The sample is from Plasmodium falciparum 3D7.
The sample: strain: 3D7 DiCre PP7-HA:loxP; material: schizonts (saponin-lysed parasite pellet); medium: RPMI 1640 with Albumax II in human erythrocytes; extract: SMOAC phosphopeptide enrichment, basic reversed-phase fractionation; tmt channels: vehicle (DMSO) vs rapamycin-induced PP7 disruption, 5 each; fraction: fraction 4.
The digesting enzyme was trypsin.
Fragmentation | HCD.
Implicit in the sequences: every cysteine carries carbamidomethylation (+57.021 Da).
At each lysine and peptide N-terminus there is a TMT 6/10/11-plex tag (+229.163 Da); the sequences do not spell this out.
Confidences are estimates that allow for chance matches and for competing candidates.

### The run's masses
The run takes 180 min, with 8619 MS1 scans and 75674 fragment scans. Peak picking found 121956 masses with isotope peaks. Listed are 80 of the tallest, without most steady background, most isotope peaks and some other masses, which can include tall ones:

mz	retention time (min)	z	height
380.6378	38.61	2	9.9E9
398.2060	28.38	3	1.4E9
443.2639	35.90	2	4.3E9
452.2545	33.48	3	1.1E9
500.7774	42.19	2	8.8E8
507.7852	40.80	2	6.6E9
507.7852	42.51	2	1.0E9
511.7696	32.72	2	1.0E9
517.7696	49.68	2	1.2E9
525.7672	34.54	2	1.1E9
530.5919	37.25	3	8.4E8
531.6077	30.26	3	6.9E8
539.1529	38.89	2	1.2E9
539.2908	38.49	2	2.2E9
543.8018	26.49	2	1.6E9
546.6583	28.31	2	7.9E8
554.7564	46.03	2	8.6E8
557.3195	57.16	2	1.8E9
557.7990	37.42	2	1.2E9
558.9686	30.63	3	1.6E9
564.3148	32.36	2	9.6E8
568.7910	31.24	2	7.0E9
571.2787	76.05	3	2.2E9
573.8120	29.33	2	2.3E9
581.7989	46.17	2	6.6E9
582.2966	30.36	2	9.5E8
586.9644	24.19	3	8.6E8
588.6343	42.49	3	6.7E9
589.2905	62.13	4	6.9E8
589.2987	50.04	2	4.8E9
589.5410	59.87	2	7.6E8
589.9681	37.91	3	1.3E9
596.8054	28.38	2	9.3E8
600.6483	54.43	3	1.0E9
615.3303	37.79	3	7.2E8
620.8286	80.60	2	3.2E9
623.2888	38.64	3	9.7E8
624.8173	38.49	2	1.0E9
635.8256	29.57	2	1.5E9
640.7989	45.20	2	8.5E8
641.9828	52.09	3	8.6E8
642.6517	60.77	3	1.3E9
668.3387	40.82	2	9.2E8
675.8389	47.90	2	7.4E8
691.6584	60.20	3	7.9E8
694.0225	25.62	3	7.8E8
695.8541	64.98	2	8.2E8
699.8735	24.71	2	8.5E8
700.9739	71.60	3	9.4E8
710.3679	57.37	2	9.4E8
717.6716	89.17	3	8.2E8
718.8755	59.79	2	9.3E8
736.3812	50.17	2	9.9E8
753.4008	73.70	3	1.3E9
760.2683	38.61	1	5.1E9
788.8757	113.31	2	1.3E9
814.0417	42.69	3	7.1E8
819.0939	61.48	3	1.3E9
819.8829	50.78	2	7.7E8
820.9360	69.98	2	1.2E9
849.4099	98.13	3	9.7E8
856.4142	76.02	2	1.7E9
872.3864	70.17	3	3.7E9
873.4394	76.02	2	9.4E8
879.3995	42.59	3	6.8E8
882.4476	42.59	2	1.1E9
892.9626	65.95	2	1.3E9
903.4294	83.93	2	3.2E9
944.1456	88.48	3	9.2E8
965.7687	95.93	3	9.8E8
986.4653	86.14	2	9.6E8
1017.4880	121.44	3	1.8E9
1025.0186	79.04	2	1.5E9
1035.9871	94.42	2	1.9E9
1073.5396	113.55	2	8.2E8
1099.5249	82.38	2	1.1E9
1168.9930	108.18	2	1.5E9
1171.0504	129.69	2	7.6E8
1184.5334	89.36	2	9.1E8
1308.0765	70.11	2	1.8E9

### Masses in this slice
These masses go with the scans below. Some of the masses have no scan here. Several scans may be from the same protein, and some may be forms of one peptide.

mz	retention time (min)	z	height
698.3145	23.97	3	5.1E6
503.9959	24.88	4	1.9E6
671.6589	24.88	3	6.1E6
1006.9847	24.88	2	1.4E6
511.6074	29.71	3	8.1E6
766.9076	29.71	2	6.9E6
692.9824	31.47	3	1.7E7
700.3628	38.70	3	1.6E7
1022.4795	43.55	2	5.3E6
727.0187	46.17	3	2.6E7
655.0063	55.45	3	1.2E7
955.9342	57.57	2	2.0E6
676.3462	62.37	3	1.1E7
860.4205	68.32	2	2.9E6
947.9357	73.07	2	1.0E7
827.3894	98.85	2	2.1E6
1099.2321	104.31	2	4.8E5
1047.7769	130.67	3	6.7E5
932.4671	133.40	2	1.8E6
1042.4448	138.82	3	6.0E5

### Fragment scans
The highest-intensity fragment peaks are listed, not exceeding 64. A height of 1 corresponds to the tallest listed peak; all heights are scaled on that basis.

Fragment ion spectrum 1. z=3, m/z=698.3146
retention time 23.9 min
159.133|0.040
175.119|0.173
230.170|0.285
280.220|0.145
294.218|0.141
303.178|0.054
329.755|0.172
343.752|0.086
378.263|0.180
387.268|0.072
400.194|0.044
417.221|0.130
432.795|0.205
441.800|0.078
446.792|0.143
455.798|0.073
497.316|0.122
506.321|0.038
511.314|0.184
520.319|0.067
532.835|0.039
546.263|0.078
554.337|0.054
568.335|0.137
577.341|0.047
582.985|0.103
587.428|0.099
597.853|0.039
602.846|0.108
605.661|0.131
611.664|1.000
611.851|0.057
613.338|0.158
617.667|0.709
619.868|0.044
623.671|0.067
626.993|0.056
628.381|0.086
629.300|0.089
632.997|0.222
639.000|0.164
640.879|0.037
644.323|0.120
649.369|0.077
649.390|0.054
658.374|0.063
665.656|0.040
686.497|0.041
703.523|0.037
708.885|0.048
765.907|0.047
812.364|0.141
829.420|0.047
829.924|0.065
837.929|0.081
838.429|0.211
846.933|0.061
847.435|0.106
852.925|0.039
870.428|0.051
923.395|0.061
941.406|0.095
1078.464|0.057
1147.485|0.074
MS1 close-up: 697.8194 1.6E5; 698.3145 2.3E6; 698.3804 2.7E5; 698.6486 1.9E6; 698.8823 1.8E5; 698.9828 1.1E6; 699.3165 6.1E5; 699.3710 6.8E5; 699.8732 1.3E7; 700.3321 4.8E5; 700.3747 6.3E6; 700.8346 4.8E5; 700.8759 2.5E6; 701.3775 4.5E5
Suggested sequence: KVS(ph)HENS(ph)M(ox)ENQR
Conf.: near certain
What each peak is: 175.119 = y1, 230.170 = whole tag, 294.218 = b1 2+, 303.178 = y2, 343.752 = b2 2+, 378.263 = b3-H3PO4 2+, 400.194 = y3-NH3, 417.221 = y3, 446.792 = b4-H3PO4 2+, 511.314 = b5-H3PO4 2+, 546.263 = y4, 568.335 = b6-H3PO4 2+, 587.428 = b1, 629.300 = y5-CH4SO, 665.656 = precursor-H3PO4 3+, 686.497 = b2

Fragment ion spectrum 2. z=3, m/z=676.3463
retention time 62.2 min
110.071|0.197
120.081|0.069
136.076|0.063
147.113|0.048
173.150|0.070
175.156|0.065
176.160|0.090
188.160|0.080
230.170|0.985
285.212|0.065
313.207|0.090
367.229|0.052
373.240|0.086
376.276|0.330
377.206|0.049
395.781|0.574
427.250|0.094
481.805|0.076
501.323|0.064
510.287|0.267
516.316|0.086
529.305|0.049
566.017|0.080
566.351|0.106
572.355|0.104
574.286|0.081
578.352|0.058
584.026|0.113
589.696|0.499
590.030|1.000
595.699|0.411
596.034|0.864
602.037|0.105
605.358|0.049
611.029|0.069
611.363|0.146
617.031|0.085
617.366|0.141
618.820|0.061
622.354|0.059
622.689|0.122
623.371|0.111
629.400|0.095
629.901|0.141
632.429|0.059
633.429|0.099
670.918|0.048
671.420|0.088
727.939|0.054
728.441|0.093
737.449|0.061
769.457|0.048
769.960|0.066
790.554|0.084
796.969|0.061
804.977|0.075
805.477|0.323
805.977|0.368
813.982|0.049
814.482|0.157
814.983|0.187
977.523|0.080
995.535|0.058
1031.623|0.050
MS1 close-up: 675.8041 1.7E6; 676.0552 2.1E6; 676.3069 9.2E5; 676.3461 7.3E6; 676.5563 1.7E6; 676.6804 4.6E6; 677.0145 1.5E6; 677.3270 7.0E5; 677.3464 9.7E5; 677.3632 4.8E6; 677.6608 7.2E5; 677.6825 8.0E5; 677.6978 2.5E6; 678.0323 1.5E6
Suggested sequence: M(ox)NT(ph)LIS(ph)GDGKK
Conf.: very likely
What each peak is: 230.170 = whole tag, 376.276 = y1, 377.206 = b1, 395.781 = y3 2+, 427.250 = b2-CH4SO, 481.805 = y5 2+, 516.316 = y6-H3PO4 2+, 574.286 = b3-H3PO4, 629.400 = y8-H3PO4 2+, 629.901 = y8-H3PO4 2+ isotope, 790.554 = y3, 1031.623 = y6-H3PO4

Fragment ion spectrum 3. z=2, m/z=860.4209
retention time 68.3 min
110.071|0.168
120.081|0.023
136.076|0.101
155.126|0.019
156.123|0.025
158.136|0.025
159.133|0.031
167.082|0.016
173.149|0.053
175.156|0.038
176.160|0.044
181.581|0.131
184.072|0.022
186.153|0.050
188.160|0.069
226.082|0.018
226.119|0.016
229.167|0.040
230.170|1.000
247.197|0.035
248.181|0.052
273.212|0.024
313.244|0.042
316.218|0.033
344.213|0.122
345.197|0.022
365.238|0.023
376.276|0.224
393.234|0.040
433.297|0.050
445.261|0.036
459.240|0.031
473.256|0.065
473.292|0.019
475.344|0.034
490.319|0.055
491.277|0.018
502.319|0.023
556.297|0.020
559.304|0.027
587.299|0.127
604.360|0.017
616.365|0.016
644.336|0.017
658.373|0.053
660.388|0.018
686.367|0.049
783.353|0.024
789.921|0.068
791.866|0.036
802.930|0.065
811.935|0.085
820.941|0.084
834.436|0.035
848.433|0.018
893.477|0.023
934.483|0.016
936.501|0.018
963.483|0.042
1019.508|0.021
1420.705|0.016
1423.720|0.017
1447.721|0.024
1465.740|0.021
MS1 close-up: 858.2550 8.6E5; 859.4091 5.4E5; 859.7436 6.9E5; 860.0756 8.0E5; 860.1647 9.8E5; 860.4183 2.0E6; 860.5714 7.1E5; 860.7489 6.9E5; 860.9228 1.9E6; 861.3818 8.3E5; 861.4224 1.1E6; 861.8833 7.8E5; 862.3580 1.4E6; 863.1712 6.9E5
Suggested sequence: NENVFEGTS(ph)GK
Conf.: likely
Next best: NENVFEGT(ph)SGK (long shot)
What each peak is (first sequence): 120.081 = imm(F), 230.170 = whole tag, 316.218 = a1, 344.213 = b1, 376.276 = y1, 433.297 = y2, 445.261 = a2, 473.256 = b2, 502.319 = y3-H3PO4, 559.304 = a3, 587.299 = b3, 658.373 = a4, 660.388 = y5-H3PO4, 686.367 = b4, 936.501 = y7-H3PO4, 1019.508 = b7

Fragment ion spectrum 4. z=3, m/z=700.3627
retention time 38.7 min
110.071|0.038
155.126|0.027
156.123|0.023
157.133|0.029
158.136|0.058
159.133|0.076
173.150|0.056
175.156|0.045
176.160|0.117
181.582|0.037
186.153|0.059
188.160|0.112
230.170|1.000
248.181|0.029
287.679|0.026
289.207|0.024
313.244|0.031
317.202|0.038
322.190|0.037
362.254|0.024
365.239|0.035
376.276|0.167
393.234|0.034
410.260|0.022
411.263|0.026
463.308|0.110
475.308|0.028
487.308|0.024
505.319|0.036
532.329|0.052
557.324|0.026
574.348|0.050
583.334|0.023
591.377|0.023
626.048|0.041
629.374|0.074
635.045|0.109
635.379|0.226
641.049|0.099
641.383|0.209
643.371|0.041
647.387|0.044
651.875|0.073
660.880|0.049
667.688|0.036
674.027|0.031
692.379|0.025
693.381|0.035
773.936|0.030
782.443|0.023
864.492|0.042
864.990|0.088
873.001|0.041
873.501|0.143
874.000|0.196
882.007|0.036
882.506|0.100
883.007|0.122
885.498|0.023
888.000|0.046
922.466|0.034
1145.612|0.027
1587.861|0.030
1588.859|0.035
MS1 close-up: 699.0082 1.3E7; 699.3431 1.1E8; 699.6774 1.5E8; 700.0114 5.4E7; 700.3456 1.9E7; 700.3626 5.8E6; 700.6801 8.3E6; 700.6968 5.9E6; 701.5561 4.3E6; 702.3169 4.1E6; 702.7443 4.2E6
Suggested sequence: STRS(ph)IES(ph)SKEK
Conf.: very likely
Next best: STRS(ph)IESS(ph)KEK (long shot)
What each peak is (first sequence): 230.170 = whole tag, 287.679 = b3 2+, 289.207 = a1, 317.202 = b1, 322.190 = b4-H3PO4 2+, 376.276 = y1, 475.308 = y4 2+, 487.308 = y2-H2O, 505.319 = y2, 557.324 = b3-NH3, 574.348 = b3, 643.371 = b4-H3PO4, 885.498 = b6-H3PO4

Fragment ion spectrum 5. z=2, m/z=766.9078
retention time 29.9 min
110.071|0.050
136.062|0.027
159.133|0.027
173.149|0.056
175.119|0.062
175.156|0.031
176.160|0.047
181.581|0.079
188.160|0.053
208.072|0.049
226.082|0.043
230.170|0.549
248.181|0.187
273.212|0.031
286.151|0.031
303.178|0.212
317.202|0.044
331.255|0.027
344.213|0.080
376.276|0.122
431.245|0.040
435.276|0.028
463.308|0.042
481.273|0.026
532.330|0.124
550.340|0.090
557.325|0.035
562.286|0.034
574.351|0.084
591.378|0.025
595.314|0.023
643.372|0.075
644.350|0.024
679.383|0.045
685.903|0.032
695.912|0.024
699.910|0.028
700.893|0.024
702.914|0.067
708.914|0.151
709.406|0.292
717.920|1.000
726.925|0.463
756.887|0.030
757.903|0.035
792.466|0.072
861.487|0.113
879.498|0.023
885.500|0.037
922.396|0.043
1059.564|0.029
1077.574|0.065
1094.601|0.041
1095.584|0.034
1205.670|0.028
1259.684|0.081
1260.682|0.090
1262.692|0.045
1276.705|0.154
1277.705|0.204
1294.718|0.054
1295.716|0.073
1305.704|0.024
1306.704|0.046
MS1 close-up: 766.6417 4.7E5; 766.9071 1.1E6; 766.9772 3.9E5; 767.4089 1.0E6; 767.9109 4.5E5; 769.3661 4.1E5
Against scan 4, the neutral mass is about 566.27 Da lighter. The peaks in common include scan 4's b1, b3 and y1.
Suggested sequence: STRS(ph)IESSK
Conf.: near certain
What each peak is: 230.170 = whole tag, 317.202 = b1, 376.276 = y1, 431.245 = y6-H3PO4 2+, 463.308 = y2, 532.330 = y3-H2O, 550.340 = y3, 557.325 = b3-NH3, 574.351 = b3, 643.372 = b4-H3PO4, 679.383 = y4, 717.920 = precursor-H3PO4 2+, 757.903 = precursor-H2O 2+, 792.466 = y5, 861.487 = y6-H3PO4, 885.500 = b6-H3PO4, 1059.564 = b8-H3PO4

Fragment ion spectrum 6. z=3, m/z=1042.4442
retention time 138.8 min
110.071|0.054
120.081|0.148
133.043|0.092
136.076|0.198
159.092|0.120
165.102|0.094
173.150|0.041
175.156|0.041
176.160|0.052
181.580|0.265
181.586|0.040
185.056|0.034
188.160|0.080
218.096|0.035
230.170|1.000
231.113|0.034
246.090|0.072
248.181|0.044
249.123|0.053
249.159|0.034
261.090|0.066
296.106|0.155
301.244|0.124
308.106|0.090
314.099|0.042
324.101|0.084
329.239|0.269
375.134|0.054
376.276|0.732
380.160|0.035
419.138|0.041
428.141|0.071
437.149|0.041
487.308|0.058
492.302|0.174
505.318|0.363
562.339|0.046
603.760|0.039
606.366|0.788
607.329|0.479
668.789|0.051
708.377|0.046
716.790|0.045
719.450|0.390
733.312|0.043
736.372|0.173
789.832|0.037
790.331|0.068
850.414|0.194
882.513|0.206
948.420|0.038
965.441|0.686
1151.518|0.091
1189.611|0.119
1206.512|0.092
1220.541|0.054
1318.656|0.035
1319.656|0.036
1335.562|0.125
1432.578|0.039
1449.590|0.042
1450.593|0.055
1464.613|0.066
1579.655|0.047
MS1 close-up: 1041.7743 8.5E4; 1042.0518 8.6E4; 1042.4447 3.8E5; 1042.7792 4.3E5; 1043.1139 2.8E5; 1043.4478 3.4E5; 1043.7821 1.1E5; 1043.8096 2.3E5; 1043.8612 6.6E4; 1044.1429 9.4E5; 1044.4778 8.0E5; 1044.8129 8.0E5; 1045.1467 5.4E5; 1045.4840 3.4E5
Suggested sequence: VYDENDWS(ph)DENMEFCYITEK
Conf.: near certain
What each peak is: 120.081 = imm(F), 133.043 = imm(C(cam)), 136.076 = imm(Y), 159.092 = imm(W), 218.096 = NM-CO internal, 230.170 = whole tag, 246.090 = NM internal, 261.090 = ME internal, 296.106 = CY-CO internal, 301.244 = a1, 308.106 = FC internal, 324.101 = CY internal, 329.239 = b1, 375.134 = ENM internal, 376.276 = y1, 419.138 = EFC-H2O internal, 437.149 = EFC internal, 487.308 = y2-H2O, 492.302 = b2, 505.318 = y2, 606.366 = y3, 607.329 = b3, 708.377 = a4, 719.450 = y4, 736.372 = b4, 850.414 = b5, 882.513 = y5, 948.420 = b6-NH3, 965.441 = b6, 1151.518 = b7, 1189.611 = y7, 1220.541 = b8-H3PO4, 1318.656 = y8, 1319.656 = y8 isotope, 1335.562 = b9-H3PO4, 1464.613 = b10-H3PO4

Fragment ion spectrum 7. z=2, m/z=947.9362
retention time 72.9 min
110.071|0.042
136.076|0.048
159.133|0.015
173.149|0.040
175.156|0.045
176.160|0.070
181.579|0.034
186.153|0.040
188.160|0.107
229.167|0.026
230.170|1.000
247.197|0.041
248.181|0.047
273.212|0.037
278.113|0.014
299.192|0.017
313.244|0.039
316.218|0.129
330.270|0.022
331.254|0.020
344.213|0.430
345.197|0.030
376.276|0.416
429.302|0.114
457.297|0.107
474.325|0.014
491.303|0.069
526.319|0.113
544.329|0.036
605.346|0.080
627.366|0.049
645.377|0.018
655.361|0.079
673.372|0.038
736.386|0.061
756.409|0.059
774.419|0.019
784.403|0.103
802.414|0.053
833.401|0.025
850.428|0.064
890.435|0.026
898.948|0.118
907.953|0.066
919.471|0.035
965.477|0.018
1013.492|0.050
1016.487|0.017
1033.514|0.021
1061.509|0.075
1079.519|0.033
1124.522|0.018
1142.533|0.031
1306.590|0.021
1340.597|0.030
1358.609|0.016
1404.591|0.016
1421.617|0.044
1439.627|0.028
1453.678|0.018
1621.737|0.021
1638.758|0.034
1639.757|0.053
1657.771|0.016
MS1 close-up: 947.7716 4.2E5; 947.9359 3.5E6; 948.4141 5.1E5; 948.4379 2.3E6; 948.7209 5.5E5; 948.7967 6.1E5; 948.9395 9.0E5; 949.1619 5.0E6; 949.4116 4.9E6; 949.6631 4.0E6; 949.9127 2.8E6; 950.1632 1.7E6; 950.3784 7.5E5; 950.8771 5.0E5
Suggested sequence: NIS(ph)EEYNMNDK
Conf.: near certain
What each peak is: 136.076 = imm(Y), 230.170 = whole tag, 278.113 = YN internal, 316.218 = a1, 344.213 = b1, 376.276 = y1, 429.302 = a2, 457.297 = b2, 491.303 = y2, 526.319 = b3-H3PO4, 605.346 = y3, 655.361 = b4-H3PO4, 736.386 = y4, 784.403 = b5-H3PO4, 833.401 = y5-NH3, 850.428 = y5, 898.948 = precursor-H3PO4 2+, 1013.492 = y6, 1061.509 = b7-H3PO4, 1124.522 = y7-H2O, 1142.533 = y7, 1306.590 = b9-H3PO4, 1340.597 = y9-H3PO4, 1421.617 = b10-H3PO4, 1453.678 = y10-H3PO4

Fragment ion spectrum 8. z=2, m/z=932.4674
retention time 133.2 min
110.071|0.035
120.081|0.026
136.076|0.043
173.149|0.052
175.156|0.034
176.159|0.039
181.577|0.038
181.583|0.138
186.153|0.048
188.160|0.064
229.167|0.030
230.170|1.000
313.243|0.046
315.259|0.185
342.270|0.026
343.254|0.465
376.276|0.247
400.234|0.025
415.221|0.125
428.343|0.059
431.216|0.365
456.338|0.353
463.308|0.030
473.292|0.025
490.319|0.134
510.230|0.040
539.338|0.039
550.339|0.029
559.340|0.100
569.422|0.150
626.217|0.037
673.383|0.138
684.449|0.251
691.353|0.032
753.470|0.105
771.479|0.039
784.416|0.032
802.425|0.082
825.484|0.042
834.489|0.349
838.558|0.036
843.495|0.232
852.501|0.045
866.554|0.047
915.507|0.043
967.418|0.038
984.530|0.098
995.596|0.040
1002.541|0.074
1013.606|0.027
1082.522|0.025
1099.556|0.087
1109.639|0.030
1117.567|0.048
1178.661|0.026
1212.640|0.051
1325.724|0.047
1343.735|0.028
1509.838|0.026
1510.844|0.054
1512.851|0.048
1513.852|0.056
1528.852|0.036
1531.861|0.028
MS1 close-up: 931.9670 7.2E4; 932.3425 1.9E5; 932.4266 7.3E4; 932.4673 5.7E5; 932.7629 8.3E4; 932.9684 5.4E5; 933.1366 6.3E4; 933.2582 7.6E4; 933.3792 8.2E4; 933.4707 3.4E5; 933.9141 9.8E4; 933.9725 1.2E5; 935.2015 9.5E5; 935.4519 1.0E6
Suggested sequence: LLIDS(ph)LENS(ph)NK
Conf.: near certain
What each peak is: 230.170 = whole tag, 315.259 = a1, 343.254 = b1, 376.276 = y1, 428.343 = a2, 456.338 = b2, 473.292 = y2-NH3, 490.319 = y2, 559.340 = y3-H3PO4, 569.422 = b3, 673.383 = y4-H3PO4, 684.449 = b4, 753.470 = b5-H3PO4, 802.425 = y5-H3PO4, 866.554 = b6-H3PO4, 915.507 = y6-H3PO4, 995.596 = b7-H3PO4, 1109.639 = b8-H3PO4

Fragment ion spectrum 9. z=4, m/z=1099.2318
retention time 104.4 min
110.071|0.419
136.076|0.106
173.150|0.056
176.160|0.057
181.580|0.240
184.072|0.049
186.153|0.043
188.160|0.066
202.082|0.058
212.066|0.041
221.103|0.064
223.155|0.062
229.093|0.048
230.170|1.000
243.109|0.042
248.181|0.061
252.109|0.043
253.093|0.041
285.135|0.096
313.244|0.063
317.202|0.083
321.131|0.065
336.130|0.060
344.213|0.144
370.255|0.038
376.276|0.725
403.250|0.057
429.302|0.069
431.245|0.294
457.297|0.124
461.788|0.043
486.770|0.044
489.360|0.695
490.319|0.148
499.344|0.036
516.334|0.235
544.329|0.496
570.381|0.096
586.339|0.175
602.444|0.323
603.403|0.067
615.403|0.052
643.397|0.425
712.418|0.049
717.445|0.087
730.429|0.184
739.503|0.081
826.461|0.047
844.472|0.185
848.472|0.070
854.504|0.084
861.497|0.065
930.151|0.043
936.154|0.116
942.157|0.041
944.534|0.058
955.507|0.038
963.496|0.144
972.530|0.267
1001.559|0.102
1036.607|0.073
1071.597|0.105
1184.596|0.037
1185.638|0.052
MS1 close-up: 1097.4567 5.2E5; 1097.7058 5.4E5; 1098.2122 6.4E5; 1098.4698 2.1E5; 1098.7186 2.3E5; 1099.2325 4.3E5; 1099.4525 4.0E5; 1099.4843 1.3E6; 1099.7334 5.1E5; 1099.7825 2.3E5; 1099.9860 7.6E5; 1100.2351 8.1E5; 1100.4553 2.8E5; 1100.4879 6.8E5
Suggested sequence: SNIVSNQVNNNAQEFHT(ph)DLYDGCS(ph)YNS(ph)NHIIK
Conf.: long shot
Next best: SNIVSNQVNNNAQEFHTDLY(ph)DGCS(ph)YNS(ph)NHIIK (long shot); SNIVSNQVNNNAQEFHT(ph)DLY(ph)DGCSYNS(ph)NHIIK (long shot); SNIVSNQVNNNAQEFHTDLYDGCS(ph)Y(ph)NS(ph)NHIIK (long shot)
What each peak is (first sequence): 110.071 = imm(H), 136.076 = imm(Y), 184.072 = SN-H2O internal, 202.082 = SN internal, 229.093 = NN internal, 230.170 = whole tag, 243.109 = NQ internal, 252.109 = NH internal, 285.135 = FH internal, 317.202 = b1, 370.255 = y4 2+, 376.276 = y1, 403.250 = a2, 431.245 = b2, 461.788 = y6-H3PO4 2+, 489.360 = y2, 516.334 = a3, 544.329 = b3, 602.444 = y3, 615.403 = a4, 643.397 = b4, 712.418 = b5-H2O, 730.429 = b5, 739.503 = y4, 826.461 = b6-H2O, 844.472 = b6, 944.534 = a7, 955.507 = b7-NH3, 972.530 = b7, 1036.607 = y7-H3PO4, 1071.597 = b8, 1185.638 = b9

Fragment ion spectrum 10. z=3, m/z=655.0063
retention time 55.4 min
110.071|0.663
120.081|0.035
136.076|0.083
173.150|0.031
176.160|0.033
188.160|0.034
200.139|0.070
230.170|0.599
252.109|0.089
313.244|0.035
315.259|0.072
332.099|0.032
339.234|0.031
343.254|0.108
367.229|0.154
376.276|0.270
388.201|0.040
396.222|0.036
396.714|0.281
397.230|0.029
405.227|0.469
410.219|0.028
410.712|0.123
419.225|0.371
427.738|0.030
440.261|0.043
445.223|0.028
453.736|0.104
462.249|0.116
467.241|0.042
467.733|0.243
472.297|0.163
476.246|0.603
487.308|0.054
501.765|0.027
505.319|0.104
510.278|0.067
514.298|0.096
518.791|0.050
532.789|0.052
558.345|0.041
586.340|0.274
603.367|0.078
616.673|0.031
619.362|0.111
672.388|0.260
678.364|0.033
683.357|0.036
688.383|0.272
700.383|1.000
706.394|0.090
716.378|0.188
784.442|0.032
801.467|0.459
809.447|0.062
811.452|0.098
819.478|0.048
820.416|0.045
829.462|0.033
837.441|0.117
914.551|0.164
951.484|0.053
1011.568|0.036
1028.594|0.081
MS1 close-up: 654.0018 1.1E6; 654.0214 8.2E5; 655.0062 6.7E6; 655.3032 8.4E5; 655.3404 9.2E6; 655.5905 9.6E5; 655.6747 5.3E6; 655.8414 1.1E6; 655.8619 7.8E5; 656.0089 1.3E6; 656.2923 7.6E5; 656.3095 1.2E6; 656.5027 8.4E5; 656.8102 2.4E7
Suggested sequence: IENNHNIIS(ph)NEK
Conf.: near certain
What each peak is: 110.071 = imm(H), 230.170 = whole tag, 252.109 = NH internal, 315.259 = a1, 343.254 = b1, 376.276 = y1, 410.219 = b5-H2O 2+, 410.712 = b5-NH3 2+, 419.225 = b5 2+, 467.241 = b6-H2O 2+, 467.733 = b6-NH3 2+, 472.297 = b2, 476.246 = b6 2+, 487.308 = y2-H2O, 505.319 = y2, 532.789 = b7 2+, 558.345 = a3, 586.340 = b3, 619.362 = y3, 672.388 = a4, 683.357 = b4-NH3, 688.383 = y4-H3PO4, 700.383 = b4, 801.467 = y5-H3PO4, 809.447 = a5, 820.416 = b5-NH3, 837.441 = b5, 914.551 = y6-H3PO4, 951.484 = b6, 1028.594 = y7-H3PO4

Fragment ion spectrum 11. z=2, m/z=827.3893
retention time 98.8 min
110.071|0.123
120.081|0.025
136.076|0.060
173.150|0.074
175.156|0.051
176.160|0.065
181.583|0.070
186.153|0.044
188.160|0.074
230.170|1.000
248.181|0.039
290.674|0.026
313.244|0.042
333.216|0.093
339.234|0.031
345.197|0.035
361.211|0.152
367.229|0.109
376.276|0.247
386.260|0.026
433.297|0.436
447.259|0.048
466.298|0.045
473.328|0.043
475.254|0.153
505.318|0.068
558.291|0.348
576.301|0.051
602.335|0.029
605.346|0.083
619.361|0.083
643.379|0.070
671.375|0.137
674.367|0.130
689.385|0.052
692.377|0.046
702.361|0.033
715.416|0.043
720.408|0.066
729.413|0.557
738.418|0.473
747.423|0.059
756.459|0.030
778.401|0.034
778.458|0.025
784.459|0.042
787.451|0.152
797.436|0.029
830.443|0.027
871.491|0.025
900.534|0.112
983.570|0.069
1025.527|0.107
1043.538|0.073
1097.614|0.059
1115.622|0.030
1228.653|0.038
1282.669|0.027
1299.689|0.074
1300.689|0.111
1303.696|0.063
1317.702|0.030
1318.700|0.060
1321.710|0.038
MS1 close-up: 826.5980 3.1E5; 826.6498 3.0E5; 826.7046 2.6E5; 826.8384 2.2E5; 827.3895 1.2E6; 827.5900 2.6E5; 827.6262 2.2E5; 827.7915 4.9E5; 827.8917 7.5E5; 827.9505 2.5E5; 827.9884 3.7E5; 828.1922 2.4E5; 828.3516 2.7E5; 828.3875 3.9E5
Suggested sequence: MNT(ph)LIS(ph)GDGK
Conf.: near certain
What each peak is: 230.170 = whole tag, 333.216 = a1, 361.211 = b1, 376.276 = y1, 433.297 = y2, 447.259 = a2, 475.254 = b2, 558.291 = b3-H3PO4, 605.346 = y4, 671.375 = b4-H3PO4, 674.367 = y5-H3PO4, 778.401 = precursor-H3PO4 2+, 784.459 = b5-H3PO4, 787.451 = y6-H3PO4, 900.534 = y7-H3PO4

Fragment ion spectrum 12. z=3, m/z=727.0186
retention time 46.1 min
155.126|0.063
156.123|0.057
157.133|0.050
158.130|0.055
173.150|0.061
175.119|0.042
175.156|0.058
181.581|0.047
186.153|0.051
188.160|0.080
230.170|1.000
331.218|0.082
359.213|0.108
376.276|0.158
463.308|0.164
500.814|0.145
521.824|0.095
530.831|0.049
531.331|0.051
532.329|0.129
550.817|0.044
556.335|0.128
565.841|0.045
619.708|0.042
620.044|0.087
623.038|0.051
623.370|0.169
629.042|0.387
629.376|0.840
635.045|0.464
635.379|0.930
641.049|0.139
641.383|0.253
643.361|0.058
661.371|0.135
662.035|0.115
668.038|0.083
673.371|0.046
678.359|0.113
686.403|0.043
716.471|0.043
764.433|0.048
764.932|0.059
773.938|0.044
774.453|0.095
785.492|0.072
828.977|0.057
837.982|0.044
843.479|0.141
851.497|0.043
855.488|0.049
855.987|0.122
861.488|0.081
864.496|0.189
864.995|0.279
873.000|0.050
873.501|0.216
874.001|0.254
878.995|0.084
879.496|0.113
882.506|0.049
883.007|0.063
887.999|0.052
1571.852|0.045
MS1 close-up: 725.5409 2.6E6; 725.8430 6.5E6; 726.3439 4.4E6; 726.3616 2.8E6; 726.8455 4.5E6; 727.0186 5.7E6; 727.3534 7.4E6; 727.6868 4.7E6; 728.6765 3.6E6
Suggested sequence: EKS(ph)TRS(ph)IES(ph)SK
Conf.: toss-up
Next best: EKS(ph)T(ph)RSIES(ph)SK (long shot); EKST(ph)RS(ph)IES(ph)SK (long shot)
What each peak is (first sequence): 230.170 = whole tag, 331.218 = a1, 359.213 = b1, 376.276 = y1, 463.308 = y2, 521.824 = b5-H3PO4 2+, 532.329 = y3-H3PO4, 661.371 = y4-H3PO4, 716.471 = b2, 774.453 = y5-H3PO4, 785.492 = b3-H3PO4, 855.488 = a3

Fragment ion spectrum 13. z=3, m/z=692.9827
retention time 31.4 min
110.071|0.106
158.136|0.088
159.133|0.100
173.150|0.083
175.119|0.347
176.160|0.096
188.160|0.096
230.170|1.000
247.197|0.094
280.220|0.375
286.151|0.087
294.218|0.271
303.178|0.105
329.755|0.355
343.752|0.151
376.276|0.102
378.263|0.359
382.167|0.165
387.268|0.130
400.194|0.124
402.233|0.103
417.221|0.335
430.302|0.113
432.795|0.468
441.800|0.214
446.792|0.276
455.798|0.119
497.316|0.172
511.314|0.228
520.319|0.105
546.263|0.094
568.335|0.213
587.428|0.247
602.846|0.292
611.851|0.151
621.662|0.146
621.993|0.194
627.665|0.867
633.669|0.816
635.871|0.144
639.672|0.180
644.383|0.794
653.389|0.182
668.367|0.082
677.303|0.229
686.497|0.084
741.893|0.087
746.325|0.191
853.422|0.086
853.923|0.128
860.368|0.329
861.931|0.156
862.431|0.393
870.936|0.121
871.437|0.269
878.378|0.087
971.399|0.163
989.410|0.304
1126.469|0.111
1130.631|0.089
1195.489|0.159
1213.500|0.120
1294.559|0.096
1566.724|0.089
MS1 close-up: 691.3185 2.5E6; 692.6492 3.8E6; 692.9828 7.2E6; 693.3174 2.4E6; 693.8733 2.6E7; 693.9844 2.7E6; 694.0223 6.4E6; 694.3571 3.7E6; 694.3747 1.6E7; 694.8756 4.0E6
Compared with scan 1, the neutral mass is about 16.00 Da lighter. The peaks in common include that scan's b1, b1 2+, b2, b2 2+, y1, y2, y3 and y4.
Suggested sequence: KVS(ph)HENS(ph)MENQR
Conf.: near certain
What each peak is: 110.071 = imm(H), 175.119 = y1, 230.170 = whole tag, 286.151 = y2-NH3, 294.218 = b1 2+, 303.178 = y2, 343.752 = b2 2+, 378.263 = b3-H3PO4 2+, 400.194 = y3-NH3, 417.221 = y3, 446.792 = b4-H3PO4 2+, 511.314 = b5-H3PO4 2+, 546.263 = y4, 568.335 = b6-H3PO4 2+, 587.428 = b1, 677.303 = y5, 686.497 = b2, 746.325 = y6-H3PO4, 860.368 = y7-H3PO4, 989.410 = y8-H3PO4, 1126.469 = y9-H3PO4

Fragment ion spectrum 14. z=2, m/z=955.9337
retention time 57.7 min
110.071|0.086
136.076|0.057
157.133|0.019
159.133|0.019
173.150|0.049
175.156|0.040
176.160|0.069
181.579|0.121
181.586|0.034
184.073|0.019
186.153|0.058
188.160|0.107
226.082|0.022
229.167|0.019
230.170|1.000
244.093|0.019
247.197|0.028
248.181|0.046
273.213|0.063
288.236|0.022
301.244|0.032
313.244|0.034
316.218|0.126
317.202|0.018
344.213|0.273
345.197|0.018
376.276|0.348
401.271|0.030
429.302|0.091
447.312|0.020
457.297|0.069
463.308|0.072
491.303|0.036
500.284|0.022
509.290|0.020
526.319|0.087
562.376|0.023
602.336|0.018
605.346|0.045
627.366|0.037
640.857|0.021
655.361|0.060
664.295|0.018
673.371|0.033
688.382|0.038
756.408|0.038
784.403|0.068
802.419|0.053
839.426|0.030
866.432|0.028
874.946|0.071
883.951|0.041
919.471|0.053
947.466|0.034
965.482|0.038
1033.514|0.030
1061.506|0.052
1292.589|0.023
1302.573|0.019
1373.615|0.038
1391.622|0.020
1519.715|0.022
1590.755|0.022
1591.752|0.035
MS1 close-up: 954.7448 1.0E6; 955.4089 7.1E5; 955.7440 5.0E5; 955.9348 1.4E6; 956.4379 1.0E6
Against scan 7, the neutral mass is about 16.00 Da heavier. The peaks in common include that scan's b1, b2, y1, y2 and y3. Shifted by that mass: scan 7's y5 to 866.432.
Suggested sequence: NIS(ph)EEYNM(ox)NDK
Conf.: very likely
What each peak is: 136.076 = imm(Y), 230.170 = whole tag, 316.218 = a1, 344.213 = b1, 376.276 = y1, 429.302 = a2, 457.297 = b2, 491.303 = y2, 526.319 = b3-H3PO4, 605.346 = y3, 655.361 = b4-H3PO4, 688.382 = y4-CH4SO, 784.403 = b5-H3PO4, 866.432 = y5, 947.466 = b6-H3PO4, 1061.506 = b7-H3PO4

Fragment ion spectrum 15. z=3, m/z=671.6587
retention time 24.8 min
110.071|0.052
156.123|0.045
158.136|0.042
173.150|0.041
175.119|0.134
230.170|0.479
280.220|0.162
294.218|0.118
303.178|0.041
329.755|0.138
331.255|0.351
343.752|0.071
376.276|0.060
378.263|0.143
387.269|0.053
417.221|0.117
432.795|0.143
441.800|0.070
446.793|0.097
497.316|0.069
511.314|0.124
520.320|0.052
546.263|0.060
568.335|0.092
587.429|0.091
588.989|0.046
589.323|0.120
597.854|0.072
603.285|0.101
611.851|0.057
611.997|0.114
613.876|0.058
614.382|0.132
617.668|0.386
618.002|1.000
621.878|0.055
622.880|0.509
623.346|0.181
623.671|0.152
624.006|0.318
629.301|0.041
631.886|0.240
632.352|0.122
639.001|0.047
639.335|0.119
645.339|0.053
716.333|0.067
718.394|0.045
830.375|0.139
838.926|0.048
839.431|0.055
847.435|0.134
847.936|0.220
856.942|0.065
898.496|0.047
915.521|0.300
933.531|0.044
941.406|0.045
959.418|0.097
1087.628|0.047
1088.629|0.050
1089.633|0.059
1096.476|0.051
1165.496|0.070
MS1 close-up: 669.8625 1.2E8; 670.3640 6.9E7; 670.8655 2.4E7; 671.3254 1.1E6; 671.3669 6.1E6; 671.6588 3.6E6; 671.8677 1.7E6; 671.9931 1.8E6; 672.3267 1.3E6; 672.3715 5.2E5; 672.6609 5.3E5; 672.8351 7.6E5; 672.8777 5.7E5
Relative to scan 1, the neutral mass is about 79.97 Da lighter. Recurring here: scan 1's b1, b1 2+, b2 2+, y1, y2, y3 and y4.
Suggested sequence: KVS(ph)HENSM(ox)ENQR
Conf.: very likely
What each peak is: 110.071 = imm(H), 175.119 = y1, 230.170 = whole tag, 294.218 = b1 2+, 303.178 = y2, 343.752 = b2 2+, 378.263 = b3-H3PO4 2+, 417.221 = y3, 446.793 = b4-H3PO4 2+, 511.314 = b5-H3PO4 2+, 546.263 = y4, 568.335 = b6-H3PO4 2+, 587.429 = b1, 611.851 = b7-H3PO4 2+, 629.301 = y5-CH4SO, 639.001 = precursor-H3PO4 3+, 716.333 = y6-CH4SO, 830.375 = y7-CH4SO, 959.418 = y8-CH4SO, 1096.476 = y9-CH4SO

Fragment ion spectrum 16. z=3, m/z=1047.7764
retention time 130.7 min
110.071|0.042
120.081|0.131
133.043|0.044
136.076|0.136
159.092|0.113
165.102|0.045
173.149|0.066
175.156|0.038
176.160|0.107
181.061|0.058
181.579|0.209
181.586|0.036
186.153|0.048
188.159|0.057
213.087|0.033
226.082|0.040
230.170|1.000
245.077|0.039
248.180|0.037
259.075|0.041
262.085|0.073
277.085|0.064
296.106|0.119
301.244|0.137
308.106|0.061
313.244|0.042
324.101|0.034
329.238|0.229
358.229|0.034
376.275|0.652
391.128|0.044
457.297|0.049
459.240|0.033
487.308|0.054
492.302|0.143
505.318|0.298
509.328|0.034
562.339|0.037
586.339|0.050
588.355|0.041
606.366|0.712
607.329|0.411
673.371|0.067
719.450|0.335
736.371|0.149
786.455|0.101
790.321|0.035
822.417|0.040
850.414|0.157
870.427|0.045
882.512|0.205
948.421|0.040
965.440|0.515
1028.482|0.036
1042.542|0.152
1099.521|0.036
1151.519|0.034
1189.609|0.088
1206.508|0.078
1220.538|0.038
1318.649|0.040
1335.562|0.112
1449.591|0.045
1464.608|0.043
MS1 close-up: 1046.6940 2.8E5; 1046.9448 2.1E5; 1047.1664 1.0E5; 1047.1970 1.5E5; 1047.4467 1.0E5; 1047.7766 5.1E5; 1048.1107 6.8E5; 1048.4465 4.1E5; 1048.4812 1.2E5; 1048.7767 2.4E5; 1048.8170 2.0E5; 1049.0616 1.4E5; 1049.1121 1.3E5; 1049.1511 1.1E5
Compared with scan 6, the neutral mass is about 16.00 Da heavier. Recurring here: scan 6's b7, y1, y2, y3, y4, y5, y7 and y8.
Suggested sequence: VYDENDWS(ph)DENM(ox)EFCYITEK
Conf.: near certain
What each peak is: 120.081 = imm(F), 133.043 = imm(C(cam)), 136.076 = imm(Y), 159.092 = imm(W), 230.170 = whole tag, 245.077 = DE internal, 259.075 = M(ox)E-H2O internal, 262.085 = NM(ox) internal, 277.085 = M(ox)E internal, 296.106 = CY-CO internal, 301.244 = a1, 308.106 = FC internal, 324.101 = CY internal, 329.238 = b1, 376.275 = y1, 391.128 = ENM(ox) internal, 487.308 = y2-H2O, 492.302 = b2, 505.318 = y2, 588.355 = y3-H2O, 606.366 = y3, 607.329 = b3, 719.450 = y4, 736.371 = b4, 822.417 = a5, 850.414 = b5, 882.512 = y5, 948.421 = b6-NH3, 965.440 = b6, 1042.542 = y6, 1151.519 = b7, 1189.609 = y7, 1220.538 = b8-H3PO4, 1318.649 = y8, 1335.562 = b9-H3PO4, 1464.608 = b10-H3PO4

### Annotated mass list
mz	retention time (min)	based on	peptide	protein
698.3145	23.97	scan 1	KVS(ph)HENS(ph)M(ox)ENQR	Uncharacterized protein (Q8ILV8)
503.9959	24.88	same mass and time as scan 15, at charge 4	KVS(ph)HENSM(ox)ENQR	Uncharacterized protein (Q8ILV8)
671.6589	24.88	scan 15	KVS(ph)HENSM(ox)ENQR	Uncharacterized protein (Q8ILV8)
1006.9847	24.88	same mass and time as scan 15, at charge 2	KVS(ph)HENSM(ox)ENQR	Uncharacterized protein (Q8ILV8)
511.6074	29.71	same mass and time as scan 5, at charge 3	STRS(ph)IESSK	Uncharacterized protein (Q8ILV8)
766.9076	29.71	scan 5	STRS(ph)IESSK	Uncharacterized protein (Q8ILV8)
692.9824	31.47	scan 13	KVS(ph)HENS(ph)MENQR	Uncharacterized protein (Q8ILV8)
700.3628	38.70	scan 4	STRS(ph)IES(ph)SKEK (site uncertain)	Uncharacterized protein (Q8ILV8)
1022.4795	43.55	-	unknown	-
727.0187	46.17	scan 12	EKS(ph)TRS(ph)IES(ph)SK (site uncertain)	Uncharacterized protein (Q8ILV8)
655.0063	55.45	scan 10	IENNHNIIS(ph)NEK	Uncharacterized protein (Q8ILV8)
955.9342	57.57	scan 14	NIS(ph)EEYNM(ox)NDK	Uncharacterized protein (Q8ILV8)
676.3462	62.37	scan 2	M(ox)NT(ph)LIS(ph)GDGKK	Uncharacterized protein (Q8ILV8)
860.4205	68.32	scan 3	NENVFEGTS(ph)GK (site uncertain)	Uncharacterized protein (Q8ILV8)
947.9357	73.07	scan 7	NIS(ph)EEYNMNDK	Uncharacterized protein (Q8ILV8)
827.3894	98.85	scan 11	MNT(ph)LIS(ph)GDGK	Uncharacterized protein (Q8ILV8)
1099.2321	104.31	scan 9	SNIVSNQVNNNAQEFHT(ph)DLYDGCS(ph)YNS(ph)NHIIK (only a guess)	Uncharacterized protein (Q8ILV8), if the peptide is right
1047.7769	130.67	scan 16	VYDENDWS(ph)DENM(ox)EFCYITEK	Uncharacterized protein (Q8ILV8)
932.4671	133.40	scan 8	LLIDS(ph)LENS(ph)NK	Uncharacterized protein (Q8ILV8)
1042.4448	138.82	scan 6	VYDENDWS(ph)DENMEFCYITEK	Uncharacterized protein (Q8ILV8)

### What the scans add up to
- Scans 1, 2, 3, 4, 5, 6, 7, 8, 10, 11, 12, 13, 14, 15 and 16: 11 peptides of Uncharacterized protein (PF3D7_1413700, Q8ILV8). These scans cover residues 169-179, 183-206, 496-515, 793-814, 928-939 and 1029-1040 of its 1213 residues. Scan 9 may belong here too.